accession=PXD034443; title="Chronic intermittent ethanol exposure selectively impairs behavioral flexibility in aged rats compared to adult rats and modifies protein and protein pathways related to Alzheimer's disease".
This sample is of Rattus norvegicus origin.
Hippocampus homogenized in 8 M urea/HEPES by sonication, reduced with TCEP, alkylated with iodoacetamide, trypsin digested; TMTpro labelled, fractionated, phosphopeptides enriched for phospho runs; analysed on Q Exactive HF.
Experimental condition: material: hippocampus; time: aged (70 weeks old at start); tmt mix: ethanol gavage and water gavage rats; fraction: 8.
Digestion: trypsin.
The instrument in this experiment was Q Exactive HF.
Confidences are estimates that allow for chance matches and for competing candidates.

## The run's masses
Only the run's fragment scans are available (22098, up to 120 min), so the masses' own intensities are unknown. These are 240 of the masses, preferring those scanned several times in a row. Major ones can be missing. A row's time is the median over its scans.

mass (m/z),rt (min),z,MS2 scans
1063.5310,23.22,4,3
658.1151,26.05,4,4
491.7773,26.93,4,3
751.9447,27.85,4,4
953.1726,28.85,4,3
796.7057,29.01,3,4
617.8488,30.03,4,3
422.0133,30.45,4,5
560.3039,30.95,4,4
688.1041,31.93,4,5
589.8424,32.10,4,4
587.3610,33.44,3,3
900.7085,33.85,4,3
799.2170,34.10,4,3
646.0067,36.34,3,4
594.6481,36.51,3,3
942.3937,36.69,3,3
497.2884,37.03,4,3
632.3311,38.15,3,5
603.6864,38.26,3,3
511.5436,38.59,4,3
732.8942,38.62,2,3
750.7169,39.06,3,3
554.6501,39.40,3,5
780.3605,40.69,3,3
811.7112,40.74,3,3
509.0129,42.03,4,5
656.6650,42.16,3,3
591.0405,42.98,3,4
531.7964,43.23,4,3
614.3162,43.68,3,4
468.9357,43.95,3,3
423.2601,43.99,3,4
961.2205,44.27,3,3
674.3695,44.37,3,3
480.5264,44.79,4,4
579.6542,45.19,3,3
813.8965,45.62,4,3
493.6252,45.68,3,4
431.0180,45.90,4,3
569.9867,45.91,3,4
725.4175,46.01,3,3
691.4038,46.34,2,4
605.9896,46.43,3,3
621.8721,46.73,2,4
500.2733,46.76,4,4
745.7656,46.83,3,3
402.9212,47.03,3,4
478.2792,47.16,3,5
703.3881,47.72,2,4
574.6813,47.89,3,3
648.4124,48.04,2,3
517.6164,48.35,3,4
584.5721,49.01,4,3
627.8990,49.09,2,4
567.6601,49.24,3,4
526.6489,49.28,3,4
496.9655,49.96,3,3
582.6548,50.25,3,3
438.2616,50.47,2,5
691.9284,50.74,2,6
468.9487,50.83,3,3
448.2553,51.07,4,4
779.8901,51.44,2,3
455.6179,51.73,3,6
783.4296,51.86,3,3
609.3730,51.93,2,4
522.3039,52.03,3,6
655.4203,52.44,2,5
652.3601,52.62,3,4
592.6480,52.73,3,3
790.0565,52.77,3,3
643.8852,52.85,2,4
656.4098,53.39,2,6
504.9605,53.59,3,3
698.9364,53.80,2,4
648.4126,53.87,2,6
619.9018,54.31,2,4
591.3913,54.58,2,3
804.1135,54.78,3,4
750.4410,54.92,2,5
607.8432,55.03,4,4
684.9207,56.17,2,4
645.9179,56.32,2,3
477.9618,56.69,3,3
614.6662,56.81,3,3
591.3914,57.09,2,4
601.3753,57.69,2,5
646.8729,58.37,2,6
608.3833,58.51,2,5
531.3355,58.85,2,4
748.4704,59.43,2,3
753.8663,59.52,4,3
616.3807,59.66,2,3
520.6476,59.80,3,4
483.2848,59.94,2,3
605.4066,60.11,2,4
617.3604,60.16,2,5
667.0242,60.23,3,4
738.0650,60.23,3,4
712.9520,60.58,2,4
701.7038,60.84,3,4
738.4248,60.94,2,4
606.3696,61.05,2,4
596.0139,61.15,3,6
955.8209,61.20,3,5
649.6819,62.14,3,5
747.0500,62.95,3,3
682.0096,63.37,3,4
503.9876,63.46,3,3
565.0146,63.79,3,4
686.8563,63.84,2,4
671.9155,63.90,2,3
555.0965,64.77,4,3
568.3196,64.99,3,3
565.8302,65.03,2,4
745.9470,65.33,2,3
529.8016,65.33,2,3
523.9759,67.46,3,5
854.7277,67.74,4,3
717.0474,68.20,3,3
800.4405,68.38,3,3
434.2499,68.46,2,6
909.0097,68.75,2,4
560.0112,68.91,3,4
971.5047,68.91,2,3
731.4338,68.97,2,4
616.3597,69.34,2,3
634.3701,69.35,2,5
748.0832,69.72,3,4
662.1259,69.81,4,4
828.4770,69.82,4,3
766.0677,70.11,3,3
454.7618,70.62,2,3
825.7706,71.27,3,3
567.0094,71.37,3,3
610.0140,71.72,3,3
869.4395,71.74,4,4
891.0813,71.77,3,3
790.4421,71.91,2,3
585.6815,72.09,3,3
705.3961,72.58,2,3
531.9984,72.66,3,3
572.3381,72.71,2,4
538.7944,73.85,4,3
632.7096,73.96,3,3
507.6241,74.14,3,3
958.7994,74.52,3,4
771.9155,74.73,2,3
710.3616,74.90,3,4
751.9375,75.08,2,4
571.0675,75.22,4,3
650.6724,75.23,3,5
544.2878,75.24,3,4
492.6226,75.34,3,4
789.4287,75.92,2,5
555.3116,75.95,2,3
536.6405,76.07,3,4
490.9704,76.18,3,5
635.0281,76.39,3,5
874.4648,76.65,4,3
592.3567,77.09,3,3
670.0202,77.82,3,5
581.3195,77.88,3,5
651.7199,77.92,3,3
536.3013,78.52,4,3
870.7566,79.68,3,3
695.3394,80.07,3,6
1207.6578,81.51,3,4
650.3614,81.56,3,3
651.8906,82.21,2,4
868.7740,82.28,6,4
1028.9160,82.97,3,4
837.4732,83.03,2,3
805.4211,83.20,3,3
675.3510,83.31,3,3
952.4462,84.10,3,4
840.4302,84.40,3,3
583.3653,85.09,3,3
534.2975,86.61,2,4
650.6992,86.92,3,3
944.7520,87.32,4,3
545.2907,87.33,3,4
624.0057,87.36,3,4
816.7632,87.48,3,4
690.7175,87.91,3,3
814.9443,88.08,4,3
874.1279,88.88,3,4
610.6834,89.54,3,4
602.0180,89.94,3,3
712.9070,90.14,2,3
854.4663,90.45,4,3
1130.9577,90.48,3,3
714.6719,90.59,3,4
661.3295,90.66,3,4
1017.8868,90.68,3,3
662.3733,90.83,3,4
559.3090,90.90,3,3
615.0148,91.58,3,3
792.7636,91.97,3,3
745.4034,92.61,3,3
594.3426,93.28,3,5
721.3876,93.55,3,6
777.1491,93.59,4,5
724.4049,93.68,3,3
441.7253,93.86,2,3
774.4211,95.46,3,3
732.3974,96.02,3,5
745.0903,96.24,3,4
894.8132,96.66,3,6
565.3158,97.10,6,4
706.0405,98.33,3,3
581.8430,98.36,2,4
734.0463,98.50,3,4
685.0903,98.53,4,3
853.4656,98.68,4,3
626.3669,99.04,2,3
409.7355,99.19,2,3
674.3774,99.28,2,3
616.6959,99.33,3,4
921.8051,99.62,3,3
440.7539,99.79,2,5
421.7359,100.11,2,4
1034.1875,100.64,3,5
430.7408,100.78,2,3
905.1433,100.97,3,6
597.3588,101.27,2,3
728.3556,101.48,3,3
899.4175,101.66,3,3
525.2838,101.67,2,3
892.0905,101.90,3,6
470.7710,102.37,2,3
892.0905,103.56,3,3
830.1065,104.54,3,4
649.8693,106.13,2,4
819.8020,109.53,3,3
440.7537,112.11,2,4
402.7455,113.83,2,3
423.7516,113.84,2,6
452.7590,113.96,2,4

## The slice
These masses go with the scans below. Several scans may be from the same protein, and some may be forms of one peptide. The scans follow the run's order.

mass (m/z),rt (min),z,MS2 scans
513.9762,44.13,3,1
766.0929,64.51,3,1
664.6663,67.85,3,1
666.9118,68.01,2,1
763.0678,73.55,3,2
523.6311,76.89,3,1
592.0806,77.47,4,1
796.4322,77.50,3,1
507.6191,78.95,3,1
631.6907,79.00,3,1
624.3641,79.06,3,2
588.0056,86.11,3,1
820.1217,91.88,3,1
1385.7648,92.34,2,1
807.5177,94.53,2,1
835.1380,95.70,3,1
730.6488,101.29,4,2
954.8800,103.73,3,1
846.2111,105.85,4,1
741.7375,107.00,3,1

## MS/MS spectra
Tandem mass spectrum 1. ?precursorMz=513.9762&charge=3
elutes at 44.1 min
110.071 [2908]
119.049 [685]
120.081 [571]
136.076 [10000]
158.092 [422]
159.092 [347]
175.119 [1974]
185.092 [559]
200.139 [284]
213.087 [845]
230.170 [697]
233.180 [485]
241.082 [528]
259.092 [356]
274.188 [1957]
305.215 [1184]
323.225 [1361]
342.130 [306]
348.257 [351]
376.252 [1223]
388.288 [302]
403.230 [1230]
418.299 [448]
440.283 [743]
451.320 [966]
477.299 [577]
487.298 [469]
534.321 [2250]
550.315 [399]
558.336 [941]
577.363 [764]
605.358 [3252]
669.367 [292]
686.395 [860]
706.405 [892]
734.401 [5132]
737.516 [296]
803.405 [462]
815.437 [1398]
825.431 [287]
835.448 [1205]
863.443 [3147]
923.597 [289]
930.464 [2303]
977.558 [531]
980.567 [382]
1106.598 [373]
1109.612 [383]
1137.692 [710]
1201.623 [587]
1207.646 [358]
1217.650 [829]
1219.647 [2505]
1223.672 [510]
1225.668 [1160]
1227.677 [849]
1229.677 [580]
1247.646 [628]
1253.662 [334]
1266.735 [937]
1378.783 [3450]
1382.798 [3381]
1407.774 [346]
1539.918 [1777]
Peaks accounted for:
y1: 175.119
y2: 274.188
y3: 403.230
y6: 803.405
b1: 737.516
b2: 923.597
b4: 1137.692
b5: 1266.735
y1-17: 158.092
parent: 1539.918
immonium W: 159.092
tag ion: 305.215
ID: [TMTpro]-K[TMTpro]WVDEVR
Probability: 90%
Protein: ATP-binding cassette sub-family A member 7 (Abca7, Q7TNJ2)

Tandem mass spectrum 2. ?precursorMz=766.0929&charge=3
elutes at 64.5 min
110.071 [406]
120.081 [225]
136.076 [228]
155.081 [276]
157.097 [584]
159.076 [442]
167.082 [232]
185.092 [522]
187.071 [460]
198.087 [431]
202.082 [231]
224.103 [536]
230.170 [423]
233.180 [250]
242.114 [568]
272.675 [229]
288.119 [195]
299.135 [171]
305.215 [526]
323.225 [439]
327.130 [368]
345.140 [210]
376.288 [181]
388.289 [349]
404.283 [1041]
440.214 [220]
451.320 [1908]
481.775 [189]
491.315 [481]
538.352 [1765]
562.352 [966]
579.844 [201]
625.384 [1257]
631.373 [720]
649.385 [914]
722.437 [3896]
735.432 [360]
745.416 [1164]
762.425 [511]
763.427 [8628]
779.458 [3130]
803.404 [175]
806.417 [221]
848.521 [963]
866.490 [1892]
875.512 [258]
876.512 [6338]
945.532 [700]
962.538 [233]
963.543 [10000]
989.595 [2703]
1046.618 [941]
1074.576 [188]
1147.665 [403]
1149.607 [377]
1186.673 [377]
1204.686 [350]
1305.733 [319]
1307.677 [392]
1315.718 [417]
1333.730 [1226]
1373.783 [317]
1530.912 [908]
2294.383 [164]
Peaks accounted for:
y1: 451.320
y2: 538.352
y3: 625.384
y4: 722.437
y5: 779.458
y6: 866.490
y7: 963.543
y9: 1149.607
y11: 1307.677
b1: 404.283
b2: 491.315
b3: 562.352
b4: 649.385
b5: 763.427
b6: 876.512
b7: 989.595
b8: 1046.618
b9: 1147.665
b10: 1204.686
b11: 1333.730
y5-17: 762.425
y7-18: 945.532
y8-18: 1074.576
b4-18: 631.373
b5-18: 745.416
b10-18: 1186.673
b11-18: 1315.718
a1: 376.288
a5: 735.432
a6: 848.521
a11: 1305.733
internal GP: 155.081
internal PS-28: 157.097
internal SA: 159.076
internal PS-18: 167.082
internal PS: 185.092
internal GE: 187.071
internal SN: 202.082
internal PSG-18: 224.103
internal PSG: 242.114
internal TGE: 288.119
internal GTGE: 345.140
tag ion: 305.215
ID: [TMTpro]-VSASNILGTGEPSGPSSK[TMTpro]
Probability: 99%
Protein: Contactin-2 (Cntn2, P22063)

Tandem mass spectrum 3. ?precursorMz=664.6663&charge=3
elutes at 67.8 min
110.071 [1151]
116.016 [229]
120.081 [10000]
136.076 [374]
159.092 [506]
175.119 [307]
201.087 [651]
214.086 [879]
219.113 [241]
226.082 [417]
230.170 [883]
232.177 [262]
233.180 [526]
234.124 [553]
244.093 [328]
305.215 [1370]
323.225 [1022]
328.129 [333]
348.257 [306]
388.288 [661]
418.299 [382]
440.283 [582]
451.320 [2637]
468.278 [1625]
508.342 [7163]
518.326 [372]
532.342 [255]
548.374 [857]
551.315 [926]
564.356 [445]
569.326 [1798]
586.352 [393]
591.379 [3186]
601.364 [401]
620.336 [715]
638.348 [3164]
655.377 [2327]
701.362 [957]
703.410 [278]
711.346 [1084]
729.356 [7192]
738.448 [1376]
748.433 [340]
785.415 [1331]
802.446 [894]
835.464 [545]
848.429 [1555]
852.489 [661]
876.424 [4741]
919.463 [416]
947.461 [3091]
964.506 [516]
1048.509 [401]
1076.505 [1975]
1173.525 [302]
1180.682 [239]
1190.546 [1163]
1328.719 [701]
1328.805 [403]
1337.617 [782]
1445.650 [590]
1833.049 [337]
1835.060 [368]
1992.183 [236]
Peaks accounted for:
y1: 451.320
y2: 508.342
y3: 655.377
y4: 802.446
b1: 468.278
b2: 569.326
b3: 729.356
b4: 876.424
b5: 947.461
b6: 1076.505
b7: 1190.546
b8: 1337.617
y3-64: 591.379
y3-17: 638.348
y4-64: 738.448
y4-17: 785.415
y5-64: 852.489
b2-18: 551.315
b3-18: 711.346
b7-17: 1173.525
a1: 440.283
a3: 701.362
a4: 848.429
a5: 919.463
a6: 1048.509
internal AE: 201.087
internal FA: 219.113
internal EN-18: 226.082
internal EN: 244.093
immonium F: 120.081
immonium Y: 136.076
tag ion: 305.215
ID: [TMTpro]-YTC[Carbamidomethyl]FAENFM[Oxidation]GK[TMTpro]
Probability: 99%
Protein: Contactin-2 (Cntn2, P22063)

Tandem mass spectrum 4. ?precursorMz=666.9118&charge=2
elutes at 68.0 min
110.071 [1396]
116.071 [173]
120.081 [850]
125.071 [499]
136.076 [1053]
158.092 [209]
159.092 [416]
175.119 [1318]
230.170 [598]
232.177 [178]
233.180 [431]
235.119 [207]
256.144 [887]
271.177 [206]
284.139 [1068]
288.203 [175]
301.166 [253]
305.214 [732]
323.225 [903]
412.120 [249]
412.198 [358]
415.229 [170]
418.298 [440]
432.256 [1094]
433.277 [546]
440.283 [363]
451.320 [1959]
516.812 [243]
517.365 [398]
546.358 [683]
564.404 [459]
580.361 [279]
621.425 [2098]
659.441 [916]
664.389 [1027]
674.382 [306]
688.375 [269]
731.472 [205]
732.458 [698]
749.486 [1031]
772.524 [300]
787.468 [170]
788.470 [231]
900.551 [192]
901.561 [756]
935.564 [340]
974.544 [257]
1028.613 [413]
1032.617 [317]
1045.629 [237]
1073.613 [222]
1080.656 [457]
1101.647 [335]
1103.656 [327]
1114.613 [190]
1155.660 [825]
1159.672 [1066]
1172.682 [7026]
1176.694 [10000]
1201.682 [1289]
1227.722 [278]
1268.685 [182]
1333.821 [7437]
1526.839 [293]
Peaks accounted for:
y1: 175.119
y2: 288.203
y4: 432.256
y6: 674.382
y7: 787.468
y8: 900.551
b1: 433.277
b2: 546.358
b3: 659.441
b4: 772.524
b5: 901.561
b7: 1045.629
y1-17: 158.092
y2-17: 271.177
y4-17: 415.229
tag ion: 305.214
ID: [TMTpro]-QLLLEGSLR
Probability: 90%
Protein: Pleckstrin homology domain-containing family G member 5 (Plekhg5, Q6RFZ7)

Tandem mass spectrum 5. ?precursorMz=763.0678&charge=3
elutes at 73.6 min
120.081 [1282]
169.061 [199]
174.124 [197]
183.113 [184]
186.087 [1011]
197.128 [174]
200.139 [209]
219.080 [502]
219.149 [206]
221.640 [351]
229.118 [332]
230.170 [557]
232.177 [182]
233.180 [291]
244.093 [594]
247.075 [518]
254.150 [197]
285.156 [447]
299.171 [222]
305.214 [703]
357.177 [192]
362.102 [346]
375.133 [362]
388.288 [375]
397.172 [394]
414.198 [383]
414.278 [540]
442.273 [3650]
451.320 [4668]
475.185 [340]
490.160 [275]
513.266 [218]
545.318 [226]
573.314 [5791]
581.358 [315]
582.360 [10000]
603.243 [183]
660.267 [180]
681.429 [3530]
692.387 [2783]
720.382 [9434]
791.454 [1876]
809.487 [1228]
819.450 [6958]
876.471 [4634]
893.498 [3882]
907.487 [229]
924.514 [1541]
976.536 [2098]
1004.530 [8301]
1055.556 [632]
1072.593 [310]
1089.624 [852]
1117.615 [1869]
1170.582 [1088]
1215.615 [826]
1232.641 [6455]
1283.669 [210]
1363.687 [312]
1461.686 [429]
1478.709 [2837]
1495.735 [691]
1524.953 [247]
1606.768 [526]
Peaks accounted for:
y1: 451.320
y2: 582.360
y3: 681.429
y4: 809.487
y5: 924.514
y6: 1055.556
y7: 1170.582
y8: 1283.669
b1: 442.273
b1^2+: 221.640
b2: 573.314
b3: 720.382
b4: 819.450
b5: 876.471
b6: 1004.530
b7: 1117.615
b8: 1232.641
b9: 1363.687
b10: 1478.709
b11: 1606.768
y5-17: 907.487
b8-17: 1215.615
b10-17: 1461.686
a1: 414.278
a2: 545.318
a3: 692.387
a4: 791.454
a6: 976.536
a7: 1089.624
internal GQ: 186.087
internal DM-28: 219.080
internal ID: 229.118
internal DQ: 244.093
internal DM: 247.075
internal VGQ: 285.156
internal GQI: 299.171
internal QID: 357.177
internal DMD: 362.102
internal MDQ: 375.133
internal GQID: 414.198
internal IDMD: 475.185
internal DMDQ: 490.160
immonium F: 120.081
tag ion: 305.214
ID: [TMTpro]-HMFVGQIDMDQVMK[TMTpro]
Probability: 99%
Protein: Phospholipase ABHD3 (Abhd3, D4A3D4)

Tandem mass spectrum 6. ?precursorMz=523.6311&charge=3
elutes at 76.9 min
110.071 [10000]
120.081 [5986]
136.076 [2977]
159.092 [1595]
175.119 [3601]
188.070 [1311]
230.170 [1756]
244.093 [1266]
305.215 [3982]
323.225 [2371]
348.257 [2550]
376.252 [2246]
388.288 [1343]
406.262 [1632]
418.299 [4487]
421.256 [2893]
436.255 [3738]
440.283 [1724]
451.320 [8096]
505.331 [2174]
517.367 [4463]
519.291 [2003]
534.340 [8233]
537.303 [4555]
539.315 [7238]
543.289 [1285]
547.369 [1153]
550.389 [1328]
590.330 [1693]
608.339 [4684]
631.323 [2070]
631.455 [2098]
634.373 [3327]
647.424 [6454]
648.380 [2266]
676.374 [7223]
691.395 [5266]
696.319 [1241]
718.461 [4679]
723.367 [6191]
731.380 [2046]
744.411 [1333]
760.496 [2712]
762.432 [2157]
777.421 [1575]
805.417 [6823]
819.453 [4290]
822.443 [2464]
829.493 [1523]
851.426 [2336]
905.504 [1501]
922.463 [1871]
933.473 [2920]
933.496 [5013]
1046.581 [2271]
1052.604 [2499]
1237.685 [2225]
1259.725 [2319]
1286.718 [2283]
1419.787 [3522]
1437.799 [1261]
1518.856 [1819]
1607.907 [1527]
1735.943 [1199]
Peaks accounted for:
y1: 175.119
y3: 421.256
y4: 534.340
y5: 647.424
y6: 718.461
b1: 436.255
b2: 537.303
b3: 608.339
b4: 723.367
b5: 851.426
b6: 922.463
y7-17: 829.493
b2-18: 519.291
b3-18: 590.330
immonium F: 120.081
tag ion: 305.215
ID: [TMTpro]-MTADQAIIFVR
Probability: 99%
Protein: Protein tyrosine phosphatase domain-containing protein 1 (Ptpdc1, A6J6Y8)

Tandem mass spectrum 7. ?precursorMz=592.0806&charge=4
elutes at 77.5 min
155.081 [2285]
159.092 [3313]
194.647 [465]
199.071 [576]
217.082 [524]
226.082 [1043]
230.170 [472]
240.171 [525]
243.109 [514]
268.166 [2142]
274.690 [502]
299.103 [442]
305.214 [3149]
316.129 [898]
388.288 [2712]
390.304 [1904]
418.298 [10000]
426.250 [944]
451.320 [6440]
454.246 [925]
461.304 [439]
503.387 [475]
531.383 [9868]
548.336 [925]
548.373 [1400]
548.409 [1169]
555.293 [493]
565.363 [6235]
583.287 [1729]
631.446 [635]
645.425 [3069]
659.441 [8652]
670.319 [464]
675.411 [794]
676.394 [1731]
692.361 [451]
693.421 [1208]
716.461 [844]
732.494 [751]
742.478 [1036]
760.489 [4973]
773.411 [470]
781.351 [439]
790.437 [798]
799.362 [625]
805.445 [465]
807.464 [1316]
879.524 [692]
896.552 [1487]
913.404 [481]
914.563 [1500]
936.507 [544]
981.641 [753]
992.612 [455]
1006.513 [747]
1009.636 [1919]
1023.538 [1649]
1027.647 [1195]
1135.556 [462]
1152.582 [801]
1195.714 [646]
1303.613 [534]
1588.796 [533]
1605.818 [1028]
Peaks accounted for:
y1: 451.320
y2: 565.363
y3: 693.421
y4: 807.464
y5: 936.507
y6: 1023.538
y7: 1152.582
y11: 1605.818
b1: 418.298
b2: 531.383
b3: 659.441
b4: 760.489
b6: 914.563
b7: 1027.647
y2-17: 548.336
y3-18: 675.411
y3-17: 676.394
y4-17: 790.437
y6-17: 1006.513
y7-17: 1135.556
y11-17: 1588.796
b4-18: 742.478
b6-18: 896.552
b7-18: 1009.636
b8-18: 1195.714
a1: 390.304
a2: 503.387
a3: 631.446
a4: 732.494
internal PG: 155.081
internal ES-18: 199.071
internal ES: 217.082
internal NQ: 243.109
internal PGL: 268.166
internal WE: 316.129
internal PGLW: 454.246
internal PGLWE: 583.287
internal PGLWES: 670.319
immonium W: 159.092
tag ion: 305.214
ID: [TMTpro]-IIQTPGLWESENQNK[TMTpro]
Probability: 99%
Protein: Ras-related protein Rab-18 (Rab18, Q5EB77)

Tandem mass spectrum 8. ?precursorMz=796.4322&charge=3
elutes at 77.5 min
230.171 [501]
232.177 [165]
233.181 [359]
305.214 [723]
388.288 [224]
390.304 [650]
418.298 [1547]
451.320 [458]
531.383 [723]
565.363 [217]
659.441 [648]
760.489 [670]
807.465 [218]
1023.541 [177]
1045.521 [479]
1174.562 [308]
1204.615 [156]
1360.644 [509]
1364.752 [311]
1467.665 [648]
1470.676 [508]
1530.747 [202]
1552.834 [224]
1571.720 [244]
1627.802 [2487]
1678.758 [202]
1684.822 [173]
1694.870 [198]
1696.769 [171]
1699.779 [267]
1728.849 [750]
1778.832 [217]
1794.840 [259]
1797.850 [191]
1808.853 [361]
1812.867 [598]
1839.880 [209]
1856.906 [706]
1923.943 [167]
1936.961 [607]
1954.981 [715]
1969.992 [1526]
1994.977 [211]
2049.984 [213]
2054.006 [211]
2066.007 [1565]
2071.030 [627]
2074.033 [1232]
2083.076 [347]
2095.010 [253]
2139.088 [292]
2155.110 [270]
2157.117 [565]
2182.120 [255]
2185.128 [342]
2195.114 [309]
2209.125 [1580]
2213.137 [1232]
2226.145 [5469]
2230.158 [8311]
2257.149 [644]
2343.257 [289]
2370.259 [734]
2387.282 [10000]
Against scan 7, this peptide measures about 21.98 Da heavier. Recurring here: that scan's b1, b2, b3, b4, y1, y2, y4 and y6. Shifted by that mass: scan 7's y7 to 1174.562, y11 to 1627.802.
Peaks accounted for:
y1: 451.320
y2: 565.363
y4: 807.465
y6: 1023.541
y7: 1174.562
y8: 1360.644
y10: 1530.747
y11: 1627.802
y12: 1728.849
y13: 1856.906
y14: 1969.992
b1: 418.298
b2: 531.383
b3: 659.441
b4: 760.489
b9: 1364.752
b12: 1694.870
b14: 1936.961
y13-17: 1839.880
a1: 390.304
parent: 2387.282
tag ion: 305.214
ID: [TMTpro]-IIQTPGLWESENQNK[TMTpro] + a sodium ion in place of a proton (+21.982 Da) (site open)
Probability: 90%
Protein: Ras-related protein Rab-18 (Rab18, Q5EB77)

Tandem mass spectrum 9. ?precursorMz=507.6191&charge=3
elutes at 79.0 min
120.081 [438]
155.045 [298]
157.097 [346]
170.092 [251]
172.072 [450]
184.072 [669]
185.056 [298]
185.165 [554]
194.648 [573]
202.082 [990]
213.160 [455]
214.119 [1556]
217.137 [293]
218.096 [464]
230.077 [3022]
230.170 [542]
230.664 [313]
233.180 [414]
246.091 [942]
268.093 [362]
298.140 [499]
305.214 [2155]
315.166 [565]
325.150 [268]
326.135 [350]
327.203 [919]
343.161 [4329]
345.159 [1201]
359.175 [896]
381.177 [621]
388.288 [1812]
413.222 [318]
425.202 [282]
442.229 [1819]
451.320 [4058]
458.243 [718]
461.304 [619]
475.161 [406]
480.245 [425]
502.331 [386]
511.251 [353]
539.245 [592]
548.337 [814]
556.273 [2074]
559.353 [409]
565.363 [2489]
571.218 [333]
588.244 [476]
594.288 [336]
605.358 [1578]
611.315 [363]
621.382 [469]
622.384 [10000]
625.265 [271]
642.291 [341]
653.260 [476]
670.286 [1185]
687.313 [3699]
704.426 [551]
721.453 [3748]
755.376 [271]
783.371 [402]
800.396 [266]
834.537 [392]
Peaks accounted for:
y1: 451.320
y2: 565.363
y3: 622.384
y4: 721.453
y5: 834.537
b2: 230.077
b3: 343.161
b4: 442.229
b5: 556.273
b6: 687.313
b7: 800.396
y2-17: 548.337
y3-17: 605.358
y4-17: 704.426
b3-18: 325.150
b3-17: 326.135
b4-17: 425.202
b5-17: 539.245
b6-17: 670.286
b7-17: 783.371
a2: 202.082
a3: 315.166
internal VG: 157.097
internal GN: 172.072
internal IV-28: 185.165
internal IV: 213.160
internal VN: 214.119
internal NM-28: 218.096
internal NM: 246.091
internal IVN: 327.203
internal VNM: 345.159
internal NML: 359.175
internal IVNM: 458.243
tag ion: 305.214
ID: NDIVNMLVGNK[TMTpro]
Probability: 99%
Protein: Ras-related protein Rab-18 (Rab18, Q5EB77)

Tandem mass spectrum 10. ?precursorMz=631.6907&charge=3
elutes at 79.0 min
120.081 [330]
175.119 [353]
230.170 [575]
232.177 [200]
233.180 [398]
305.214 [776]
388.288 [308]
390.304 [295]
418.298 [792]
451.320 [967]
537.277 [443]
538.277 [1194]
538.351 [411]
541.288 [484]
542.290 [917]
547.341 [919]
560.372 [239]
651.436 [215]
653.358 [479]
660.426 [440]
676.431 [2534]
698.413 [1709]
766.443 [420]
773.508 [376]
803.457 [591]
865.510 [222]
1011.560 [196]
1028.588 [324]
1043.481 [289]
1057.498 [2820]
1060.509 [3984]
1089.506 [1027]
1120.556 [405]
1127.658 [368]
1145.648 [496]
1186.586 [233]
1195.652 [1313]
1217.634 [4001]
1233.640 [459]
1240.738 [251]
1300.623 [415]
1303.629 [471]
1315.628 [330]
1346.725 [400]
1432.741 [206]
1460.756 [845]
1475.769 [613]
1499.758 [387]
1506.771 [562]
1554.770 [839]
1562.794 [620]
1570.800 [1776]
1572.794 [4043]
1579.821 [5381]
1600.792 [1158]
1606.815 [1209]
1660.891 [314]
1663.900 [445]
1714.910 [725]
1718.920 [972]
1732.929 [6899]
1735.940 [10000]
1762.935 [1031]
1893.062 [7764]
Peaks accounted for:
y1: 451.320
y3: 676.431
y7: 1120.556
y8: 1233.640
y9: 1346.725
y10: 1475.769
b1: 418.298
b2: 547.341
b3: 660.426
b4: 773.508
b8: 1217.634
a1: 390.304
parent: 1893.062
tag ion: 305.214
ID: [TMTpro]-IELLGSYDPQK[TMTpro] + a sodium ion in place of a proton (+21.982 Da) (site open)
Probability: 90%
Protein: Low molecular weight phosphotyrosine protein phosphatase (Acp1, P41498)

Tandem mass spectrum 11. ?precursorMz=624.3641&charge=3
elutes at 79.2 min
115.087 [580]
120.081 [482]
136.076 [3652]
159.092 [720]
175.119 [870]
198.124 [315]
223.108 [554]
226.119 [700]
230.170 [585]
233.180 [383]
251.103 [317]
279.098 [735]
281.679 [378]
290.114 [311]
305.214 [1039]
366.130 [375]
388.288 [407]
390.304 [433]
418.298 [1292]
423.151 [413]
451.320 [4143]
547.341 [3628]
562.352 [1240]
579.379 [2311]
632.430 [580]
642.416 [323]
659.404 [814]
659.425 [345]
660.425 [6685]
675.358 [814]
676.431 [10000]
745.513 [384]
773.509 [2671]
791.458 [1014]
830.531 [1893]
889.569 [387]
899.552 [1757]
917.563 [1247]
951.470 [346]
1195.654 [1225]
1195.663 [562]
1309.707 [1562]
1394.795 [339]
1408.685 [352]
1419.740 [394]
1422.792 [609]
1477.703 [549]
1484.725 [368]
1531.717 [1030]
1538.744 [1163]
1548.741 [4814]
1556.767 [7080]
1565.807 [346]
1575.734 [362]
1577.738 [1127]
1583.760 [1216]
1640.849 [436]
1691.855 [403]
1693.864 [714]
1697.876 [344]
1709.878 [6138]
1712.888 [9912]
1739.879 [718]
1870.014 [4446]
Against scan 10, the neutral mass is about 21.98 Da lighter. The peaks in common include scan 10's b1, b2, b3, b4, y1 and y3. Moved by the same mass: scan 10's b8 to 1195.654.
Peaks accounted for:
y1: 451.320
y2: 579.379
y3: 676.431
y4: 791.458
b1: 418.298
b2: 547.341
b3: 660.425
b4: 773.509
b5: 830.531
b6: 917.563
b8: 1195.654
y2-17: 562.352
y2-17^2+: 281.679
y3-17: 659.404
b3-18: 642.416
b6-18: 899.552
a1: 390.304
a3: 632.430
a4: 745.513
a6: 889.569
internal PQ-28: 198.124
internal SY-28: 223.108
internal PQ: 226.119
internal SY: 251.103
internal YD: 279.098
internal SYD: 366.130
internal GSYD: 423.151
immonium Y: 136.076
tag ion: 305.214
ID: [TMTpro]-IELLGSYDPQK[TMTpro]
Probability: 99%
Protein: Low molecular weight phosphotyrosine protein phosphatase (Acp1, P41498)

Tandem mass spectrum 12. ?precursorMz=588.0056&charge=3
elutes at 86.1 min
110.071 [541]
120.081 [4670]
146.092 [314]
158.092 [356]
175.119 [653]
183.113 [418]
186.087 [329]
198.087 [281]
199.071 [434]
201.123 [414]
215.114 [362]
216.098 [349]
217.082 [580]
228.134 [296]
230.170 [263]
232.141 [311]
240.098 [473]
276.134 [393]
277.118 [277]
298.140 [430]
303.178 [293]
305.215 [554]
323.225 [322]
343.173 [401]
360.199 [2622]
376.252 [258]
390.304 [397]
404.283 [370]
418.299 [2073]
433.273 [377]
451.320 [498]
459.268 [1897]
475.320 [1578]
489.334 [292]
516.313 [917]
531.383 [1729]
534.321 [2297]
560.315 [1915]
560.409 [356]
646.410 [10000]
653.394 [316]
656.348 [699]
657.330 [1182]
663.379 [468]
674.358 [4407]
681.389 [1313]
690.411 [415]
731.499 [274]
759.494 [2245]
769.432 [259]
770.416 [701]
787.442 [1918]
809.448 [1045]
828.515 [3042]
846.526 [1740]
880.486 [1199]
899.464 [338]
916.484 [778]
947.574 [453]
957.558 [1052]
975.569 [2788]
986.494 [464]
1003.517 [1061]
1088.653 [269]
Peaks accounted for:
y1: 175.119
y2: 232.141
y3: 303.178
y4: 360.199
y5: 459.268
y6: 560.315
y7: 674.358
y8: 787.442
y9: 916.484
y10: 1003.517
b1: 418.299
b2: 531.383
b3: 646.410
b4: 759.494
b5: 846.526
b6: 975.569
b7: 1088.653
y1-17: 158.092
y2-17: 215.114
y4-17: 343.173
y7-18: 656.348
y7-17: 657.330
y8-18: 769.432
y8-17: 770.416
y9-17: 899.464
y10-17: 986.494
b5-18: 828.515
b6-18: 957.558
a1: 390.304
a4: 731.499
a6: 947.574
internal IS-18: 183.113
internal GAG: 186.087
internal NT-18: 198.087
internal SE-18: 199.071
internal IS: 201.123
internal NT: 216.098
internal SE: 217.082
internal LN: 228.134
tag ion: 305.215
ID: [TMTpro]-LLDISELNTVGAGR
Probability: 99%
Protein: Wolf-Hirschhorn syndrome candidate 2 (Human) (Nelfa, Q5U2N1)

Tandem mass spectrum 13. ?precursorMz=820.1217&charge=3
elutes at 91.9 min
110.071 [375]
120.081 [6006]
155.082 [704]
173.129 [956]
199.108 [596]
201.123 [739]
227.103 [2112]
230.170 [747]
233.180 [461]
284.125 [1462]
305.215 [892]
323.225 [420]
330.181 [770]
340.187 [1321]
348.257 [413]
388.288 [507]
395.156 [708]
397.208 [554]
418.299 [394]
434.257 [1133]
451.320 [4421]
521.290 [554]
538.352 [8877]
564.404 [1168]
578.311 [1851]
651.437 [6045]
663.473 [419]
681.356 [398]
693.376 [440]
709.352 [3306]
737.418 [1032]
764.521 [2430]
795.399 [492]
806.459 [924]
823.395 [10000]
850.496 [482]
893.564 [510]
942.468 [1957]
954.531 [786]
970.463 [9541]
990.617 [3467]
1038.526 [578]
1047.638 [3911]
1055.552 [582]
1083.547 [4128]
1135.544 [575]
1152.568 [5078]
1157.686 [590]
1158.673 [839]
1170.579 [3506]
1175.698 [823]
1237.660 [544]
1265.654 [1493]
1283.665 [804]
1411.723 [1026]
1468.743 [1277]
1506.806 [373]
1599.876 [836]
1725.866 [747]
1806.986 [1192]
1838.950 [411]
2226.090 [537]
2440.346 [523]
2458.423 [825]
Peaks accounted for:
y1: 451.320
y2: 538.352
y3: 651.437
y4: 764.521
y5: 893.564
y6: 990.617
y7: 1047.638
y8: 1175.698
b1: 434.257
b2: 521.290
b3: 578.311
b4: 709.352
b5: 823.395
b6: 970.463
b7: 1083.547
b8: 1170.579
b9: 1283.665
b10: 1411.723
b11: 1468.743
y8-18: 1157.686
y8-17: 1158.673
b8-18: 1152.568
b9-18: 1265.654
a4: 681.356
a5: 795.399
a6: 942.468
a7: 1055.552
internal GP: 155.082
internal IS-28: 173.129
internal PE-28: 199.108
internal IS: 201.123
internal PE: 227.103
internal GPE: 284.125
internal PEL: 340.187
internal GPEL: 397.208
immonium F: 120.081
tag ion: 305.215
ID: [TMTpro]-ESGMNFISIQGPELLSK[TMTpro]
Probability: 99%
Protein: Peroxisomal ATPase PEX1 (Pex1, D3ZZB2)

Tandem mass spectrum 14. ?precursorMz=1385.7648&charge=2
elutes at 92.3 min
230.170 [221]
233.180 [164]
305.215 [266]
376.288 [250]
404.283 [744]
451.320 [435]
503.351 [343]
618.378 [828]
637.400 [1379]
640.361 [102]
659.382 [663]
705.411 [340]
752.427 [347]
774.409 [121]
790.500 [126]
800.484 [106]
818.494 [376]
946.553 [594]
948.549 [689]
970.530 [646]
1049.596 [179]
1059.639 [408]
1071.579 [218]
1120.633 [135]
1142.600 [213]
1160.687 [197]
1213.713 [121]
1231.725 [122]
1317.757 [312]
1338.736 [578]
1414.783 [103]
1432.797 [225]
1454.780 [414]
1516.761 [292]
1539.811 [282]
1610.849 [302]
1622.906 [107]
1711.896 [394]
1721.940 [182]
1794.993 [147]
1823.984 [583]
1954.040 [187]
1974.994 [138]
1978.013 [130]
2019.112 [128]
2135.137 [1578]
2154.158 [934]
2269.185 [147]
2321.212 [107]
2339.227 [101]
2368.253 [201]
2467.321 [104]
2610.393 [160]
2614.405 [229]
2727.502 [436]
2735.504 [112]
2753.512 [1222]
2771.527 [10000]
Peaks accounted for: none
ID: none found

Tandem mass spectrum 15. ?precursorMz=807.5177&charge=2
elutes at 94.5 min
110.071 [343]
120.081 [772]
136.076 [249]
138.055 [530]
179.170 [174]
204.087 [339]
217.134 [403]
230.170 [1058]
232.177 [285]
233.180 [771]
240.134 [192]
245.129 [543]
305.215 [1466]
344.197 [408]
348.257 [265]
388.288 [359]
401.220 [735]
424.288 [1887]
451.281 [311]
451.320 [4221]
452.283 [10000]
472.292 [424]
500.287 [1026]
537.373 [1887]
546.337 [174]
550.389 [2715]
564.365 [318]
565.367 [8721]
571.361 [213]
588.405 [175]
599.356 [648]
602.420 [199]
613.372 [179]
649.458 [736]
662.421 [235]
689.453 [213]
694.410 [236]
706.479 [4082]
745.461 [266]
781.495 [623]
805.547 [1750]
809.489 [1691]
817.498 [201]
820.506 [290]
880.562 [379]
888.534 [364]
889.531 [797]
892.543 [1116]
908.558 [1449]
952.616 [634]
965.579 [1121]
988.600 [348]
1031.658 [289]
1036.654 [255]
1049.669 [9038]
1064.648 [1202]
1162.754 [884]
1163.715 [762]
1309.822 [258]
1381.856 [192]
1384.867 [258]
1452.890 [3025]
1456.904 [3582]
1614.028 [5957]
Peaks accounted for:
y1: 451.320
y2: 550.389
y3: 649.458
y4: 706.479
y5: 805.547
y6: 952.616
y7: 1049.669
y8: 1162.754
b1: 452.283
b2: 565.367
b3: 662.421
b4: 809.489
b5: 908.558
b6: 965.579
b7: 1064.648
b8: 1163.715
y4-17: 689.453
a1: 424.288
a2: 537.373
a4: 781.495
a5: 880.562
a7: 1036.654
parent: 1614.028
internal PF-28: 217.134
internal PF: 245.129
internal PFV: 344.197
internal PFVG: 401.220
internal PFVGV: 500.287
internal PFVGVV: 599.356
immonium F: 120.081
tag ion: 305.215
ID: [TMTpro]-FIPFVGVVK[TMTpro]
Probability: 99%
Protein: Phosphofurin acidic cluster sorting protein 2 (Pacs2, D3ZJG4)

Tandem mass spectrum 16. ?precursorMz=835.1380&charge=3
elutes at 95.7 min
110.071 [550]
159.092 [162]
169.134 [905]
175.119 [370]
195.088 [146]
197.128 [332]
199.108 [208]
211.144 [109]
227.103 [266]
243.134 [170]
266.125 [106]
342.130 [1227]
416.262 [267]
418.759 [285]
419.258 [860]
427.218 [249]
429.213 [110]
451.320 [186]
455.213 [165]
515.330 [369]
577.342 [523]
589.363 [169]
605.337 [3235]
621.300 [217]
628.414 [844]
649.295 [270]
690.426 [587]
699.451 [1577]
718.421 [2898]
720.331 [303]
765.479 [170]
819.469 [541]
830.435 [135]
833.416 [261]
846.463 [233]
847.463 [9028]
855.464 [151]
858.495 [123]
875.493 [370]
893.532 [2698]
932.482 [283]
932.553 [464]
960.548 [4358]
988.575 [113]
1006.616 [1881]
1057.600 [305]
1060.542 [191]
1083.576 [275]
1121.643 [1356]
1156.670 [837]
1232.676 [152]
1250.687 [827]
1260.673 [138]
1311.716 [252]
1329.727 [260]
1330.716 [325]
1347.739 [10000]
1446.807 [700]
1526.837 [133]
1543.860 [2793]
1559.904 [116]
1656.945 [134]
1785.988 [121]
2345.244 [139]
Peaks accounted for:
y1: 175.119
y3: 416.262
y4: 515.330
y5: 628.414
y6: 699.451
y7^2+: 418.759
y8: 893.532
y9: 1006.616
y10: 1121.643
y11: 1250.687
y12: 1347.739
y13: 1446.807
y14: 1543.860
y15: 1656.945
y16: 1785.988
b1: 419.258
b2: 605.337
b3: 718.421
b4: 847.463
b5: 960.548
b6: 1057.600
b7: 1156.670
y11-18: 1232.676
y12-18: 1329.727
y12-17: 1330.716
y14-17: 1526.837
b4-17: 830.435
a2: 577.342
a3: 690.426
a4: 819.469
a5: 932.553
internal PV-28: 169.134
internal GH: 195.088
internal PV: 197.128
internal PE-28: 199.108
internal IP: 211.144
internal PE: 227.103
internal IE: 243.134
internal GHA: 266.125
internal PED: 342.130
internal WIE: 429.213
internal PEDI: 455.213
internal PEDIGH: 649.295
immonium H: 110.071
immonium W: 159.092
ID: [TMTpro]-NWIEIPVPEDIGHALVQIR
Probability: 99%
Protein: Contactin-2 (Cntn2, P22063)

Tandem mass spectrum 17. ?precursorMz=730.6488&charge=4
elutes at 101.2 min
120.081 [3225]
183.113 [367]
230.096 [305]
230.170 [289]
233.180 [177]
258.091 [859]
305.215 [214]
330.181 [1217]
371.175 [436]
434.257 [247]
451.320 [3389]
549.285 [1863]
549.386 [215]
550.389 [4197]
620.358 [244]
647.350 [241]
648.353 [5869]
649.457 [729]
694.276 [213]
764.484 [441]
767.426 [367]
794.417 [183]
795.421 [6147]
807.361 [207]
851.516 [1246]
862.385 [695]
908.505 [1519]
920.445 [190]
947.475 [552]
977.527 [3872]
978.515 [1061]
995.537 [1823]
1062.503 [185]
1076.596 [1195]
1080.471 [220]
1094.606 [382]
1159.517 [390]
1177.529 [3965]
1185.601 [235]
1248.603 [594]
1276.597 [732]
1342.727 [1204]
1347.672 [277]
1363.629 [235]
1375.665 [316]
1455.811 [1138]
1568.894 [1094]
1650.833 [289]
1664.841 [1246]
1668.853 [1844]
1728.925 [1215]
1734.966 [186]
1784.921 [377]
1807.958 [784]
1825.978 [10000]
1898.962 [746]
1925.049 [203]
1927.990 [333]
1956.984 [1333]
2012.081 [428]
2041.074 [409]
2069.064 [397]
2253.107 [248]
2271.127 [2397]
Peaks accounted for: none
ID: unidentified

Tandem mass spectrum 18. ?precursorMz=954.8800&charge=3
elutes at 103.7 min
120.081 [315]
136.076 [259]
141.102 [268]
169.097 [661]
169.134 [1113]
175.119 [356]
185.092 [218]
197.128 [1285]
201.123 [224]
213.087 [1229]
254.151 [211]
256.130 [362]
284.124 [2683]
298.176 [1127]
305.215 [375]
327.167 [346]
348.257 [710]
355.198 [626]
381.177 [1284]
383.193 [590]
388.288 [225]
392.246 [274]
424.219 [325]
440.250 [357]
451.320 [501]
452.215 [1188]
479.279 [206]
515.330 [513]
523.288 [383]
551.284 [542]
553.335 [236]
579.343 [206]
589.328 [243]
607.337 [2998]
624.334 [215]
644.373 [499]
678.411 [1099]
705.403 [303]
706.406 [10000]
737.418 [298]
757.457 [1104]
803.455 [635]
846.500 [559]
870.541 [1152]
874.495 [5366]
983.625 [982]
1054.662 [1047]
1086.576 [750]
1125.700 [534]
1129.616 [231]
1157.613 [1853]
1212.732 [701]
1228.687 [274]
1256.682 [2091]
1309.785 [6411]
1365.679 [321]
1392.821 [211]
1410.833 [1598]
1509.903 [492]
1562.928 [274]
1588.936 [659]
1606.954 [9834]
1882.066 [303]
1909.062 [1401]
Peaks accounted for:
y1: 175.119
y4: 515.330
y5: 644.373
y6: 757.457
y7: 870.541
y8: 983.625
y9: 1054.662
y10: 1125.700
y11: 1212.732
y12: 1309.785
y13: 1410.833
y14: 1509.903
y15: 1606.954
b1: 392.246
b2: 479.279
b3: 607.337
b4: 706.406
b5: 803.455
b6: 874.495
b8: 1086.576
b9: 1157.613
b10: 1256.682
y13-18: 1392.821
y15-18: 1588.936
b3-18: 589.328
a3: 579.343
a4: 678.411
a6: 846.500
a9: 1129.616
a10: 1228.687
internal PA-28: 141.102
internal PA: 169.097
internal VP-28: 169.134
internal PS: 185.092
internal VP: 197.128
internal VT: 201.123
internal PD: 213.087
internal PSA: 256.130
internal APD: 284.124
internal PVT: 298.176
internal PSAA: 327.167
internal PAPD: 381.177
internal PDAV: 383.193
internal PSAAL: 440.250
internal PAPDA: 452.215
internal PAPDAV: 551.284
internal PSAALI: 553.335
tag ion: 305.215
ID: [TMTpro]-SSQVPAPDAVPVTPSAALILELVQR
Probability: 99%
Protein: ATP-binding cassette sub-family A member 7 (Abca7, Q7TNJ2)

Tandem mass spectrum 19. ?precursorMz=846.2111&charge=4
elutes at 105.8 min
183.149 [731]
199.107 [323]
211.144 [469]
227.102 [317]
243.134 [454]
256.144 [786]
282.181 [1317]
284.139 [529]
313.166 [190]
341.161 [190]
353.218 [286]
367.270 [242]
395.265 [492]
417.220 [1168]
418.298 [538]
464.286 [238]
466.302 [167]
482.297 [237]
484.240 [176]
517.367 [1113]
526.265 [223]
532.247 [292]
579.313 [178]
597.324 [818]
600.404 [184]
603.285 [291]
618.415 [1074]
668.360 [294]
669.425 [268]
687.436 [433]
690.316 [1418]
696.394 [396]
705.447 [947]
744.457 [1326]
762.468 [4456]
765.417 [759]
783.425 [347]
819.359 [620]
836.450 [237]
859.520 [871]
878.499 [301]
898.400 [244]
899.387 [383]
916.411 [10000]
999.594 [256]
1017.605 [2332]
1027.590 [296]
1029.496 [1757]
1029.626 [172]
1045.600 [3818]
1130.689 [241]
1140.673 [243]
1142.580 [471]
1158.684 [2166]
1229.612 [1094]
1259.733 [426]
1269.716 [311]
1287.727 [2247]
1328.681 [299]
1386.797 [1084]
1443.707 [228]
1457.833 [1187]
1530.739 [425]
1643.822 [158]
Peaks accounted for:
y4: 417.220
y5: 532.247
y6: 603.285
y7: 690.316
y8: 819.359
y9: 916.411
y10: 1029.496
y11: 1142.580
y12: 1229.612
y13: 1328.681
y14: 1443.707
y15: 1530.739
y16: 1643.822
b1: 418.298
b2: 517.367
b3: 618.415
b4: 705.447
b5: 762.468
b6: 859.520
b7: 1045.600
b8: 1158.684
b9: 1287.727
b10: 1386.797
b11: 1457.833
y9-18: 898.400
y9-17: 899.387
b3-18: 600.404
b4-18: 687.436
b5-18: 744.457
b7-18: 1027.590
b8-18: 1140.673
b9-18: 1269.716
a7: 1017.605
a8: 1130.689
a9: 1259.733
internal PI-28: 183.149
internal PE-28: 199.107
internal PI: 211.144
internal PE: 227.102
internal LE: 243.134
internal PW-28: 256.144
internal API: 282.181
internal PW: 284.139
internal GPW: 341.161
internal APIA: 353.218
internal PIAL: 395.265
internal PIALS: 482.297
internal PWLE: 526.265
internal PIALSD: 597.324
ID: [TMTpro]-LVTSGPWLEVAPIALSDVSIIPESADANGR
Probability: 99%
Protein: Tectonin beta-propeller repeat-containing protein 1 (Tecpr1, Q3ZBA0)

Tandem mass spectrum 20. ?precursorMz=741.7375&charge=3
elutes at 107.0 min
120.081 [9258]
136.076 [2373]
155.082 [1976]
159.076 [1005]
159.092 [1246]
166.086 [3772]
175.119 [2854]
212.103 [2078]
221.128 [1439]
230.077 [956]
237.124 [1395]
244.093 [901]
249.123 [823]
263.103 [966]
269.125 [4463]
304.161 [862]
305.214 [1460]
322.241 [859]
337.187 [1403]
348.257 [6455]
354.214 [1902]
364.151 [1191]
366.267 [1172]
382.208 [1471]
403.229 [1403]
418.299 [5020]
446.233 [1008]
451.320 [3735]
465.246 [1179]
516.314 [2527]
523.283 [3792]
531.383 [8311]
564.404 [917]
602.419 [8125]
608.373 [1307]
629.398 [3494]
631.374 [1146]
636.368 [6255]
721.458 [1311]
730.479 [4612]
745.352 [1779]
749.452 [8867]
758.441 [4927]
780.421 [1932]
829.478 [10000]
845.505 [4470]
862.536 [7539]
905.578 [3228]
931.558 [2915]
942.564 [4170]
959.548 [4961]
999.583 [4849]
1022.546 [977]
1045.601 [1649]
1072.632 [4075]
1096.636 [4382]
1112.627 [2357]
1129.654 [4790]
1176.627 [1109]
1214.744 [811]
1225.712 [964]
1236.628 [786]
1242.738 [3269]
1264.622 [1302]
Peaks accounted for:
y1: 166.086
y2: 237.124
b1: 418.299
b2: 531.383
b3: 602.419
b4: 730.479
b5: 845.505
b6: 959.548
b7: 1072.632
b8: 1129.654
b9: 1242.738
b8-17: 1112.627
b9-17: 1225.712
a6: 931.558
a9: 1214.744
internal PNG: 269.125
internal TFD: 364.151
internal GLPN: 382.208
immonium F: 120.081
tag ion: 305.214
ID: [TMTpro]-ILAQDNLGLPNGLTFDAF
Probability: 99%
Protein: Nidogen 1 (Nid1, F1LM84)

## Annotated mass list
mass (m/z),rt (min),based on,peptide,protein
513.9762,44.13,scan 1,[TMTpro]-K[TMTpro]WVDEVR,Abca7
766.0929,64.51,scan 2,[TMTpro]-VSASNILGTGEPSGPSSK[TMTpro],Cntn2
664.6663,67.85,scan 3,[TMTpro]-YTC[Carbamidomethyl]FAENFM[Oxidation]GK[TMTpro],Cntn2
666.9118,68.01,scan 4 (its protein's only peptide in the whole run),[TMTpro]-QLLLEGSLR,Plekhg5 (rests on one peptide)
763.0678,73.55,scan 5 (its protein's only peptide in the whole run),[TMTpro]-HMFVGQIDMDQVMK[TMTpro],Abhd3 (rests on one peptide)
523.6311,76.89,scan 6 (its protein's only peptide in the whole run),[TMTpro]-MTADQAIIFVR,Ptpdc1 (rests on one peptide)
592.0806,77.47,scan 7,[TMTpro]-IIQTPGLWESENQNK[TMTpro],Rab18
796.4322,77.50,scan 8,"[TMTpro]-IIQTPGLWESENQNK[TMTpro] and a sodium ion in place of a proton (+21.982 Da), position not fixed by the fragments",Rab18
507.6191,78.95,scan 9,NDIVNMLVGNK[TMTpro],Rab18
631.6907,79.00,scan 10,[TMTpro]-IELLGSYDPQK[TMTpro] with a sodium ion in place of a proton (+21.982 Da); the site is not settled,Acp1
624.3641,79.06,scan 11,[TMTpro]-IELLGSYDPQK[TMTpro],Acp1
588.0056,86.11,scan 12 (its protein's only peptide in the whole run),[TMTpro]-LLDISELNTVGAGR,Nelfa (rests on one peptide)
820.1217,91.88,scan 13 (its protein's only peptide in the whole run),[TMTpro]-ESGMNFISIQGPELLSK[TMTpro],Pex1 (rests on one peptide)
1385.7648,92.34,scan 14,not assigned,-
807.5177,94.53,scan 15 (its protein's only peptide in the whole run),[TMTpro]-FIPFVGVVK[TMTpro],Pacs2 (rests on one peptide)
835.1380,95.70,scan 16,[TMTpro]-NWIEIPVPEDIGHALVQIR,Cntn2
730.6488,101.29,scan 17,not assigned,-
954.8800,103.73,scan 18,[TMTpro]-SSQVPAPDAVPVTPSAALILELVQR,Abca7
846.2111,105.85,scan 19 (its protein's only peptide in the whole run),[TMTpro]-LVTSGPWLEVAPIALSDVSIIPESADANGR,Tecpr1 (rests on one peptide)
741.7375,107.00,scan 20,[TMTpro]-ILAQDNLGLPNGLTFDAF,Nid1

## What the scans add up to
- Scans 1 and 18: 2 peptides of ATP-binding cassette sub-family A member 7 (Abca7, Q7TNJ2). These scans cover residues 1079-1103 and 1432-1438 of its 2170 residues.
- Scans 2, 3 and 16: 3 peptides of Contactin-2 (Cntn2, P22063). These scans cover residues 488-498, 687-704 and 969-987 of its 1040 residues.
- Scans 7, 8 and 9: 2 peptides of Ras-related protein Rab-18 (Rab18, Q5EB77). These scans cover residues 113-123 and 169-183 of its 206 residues.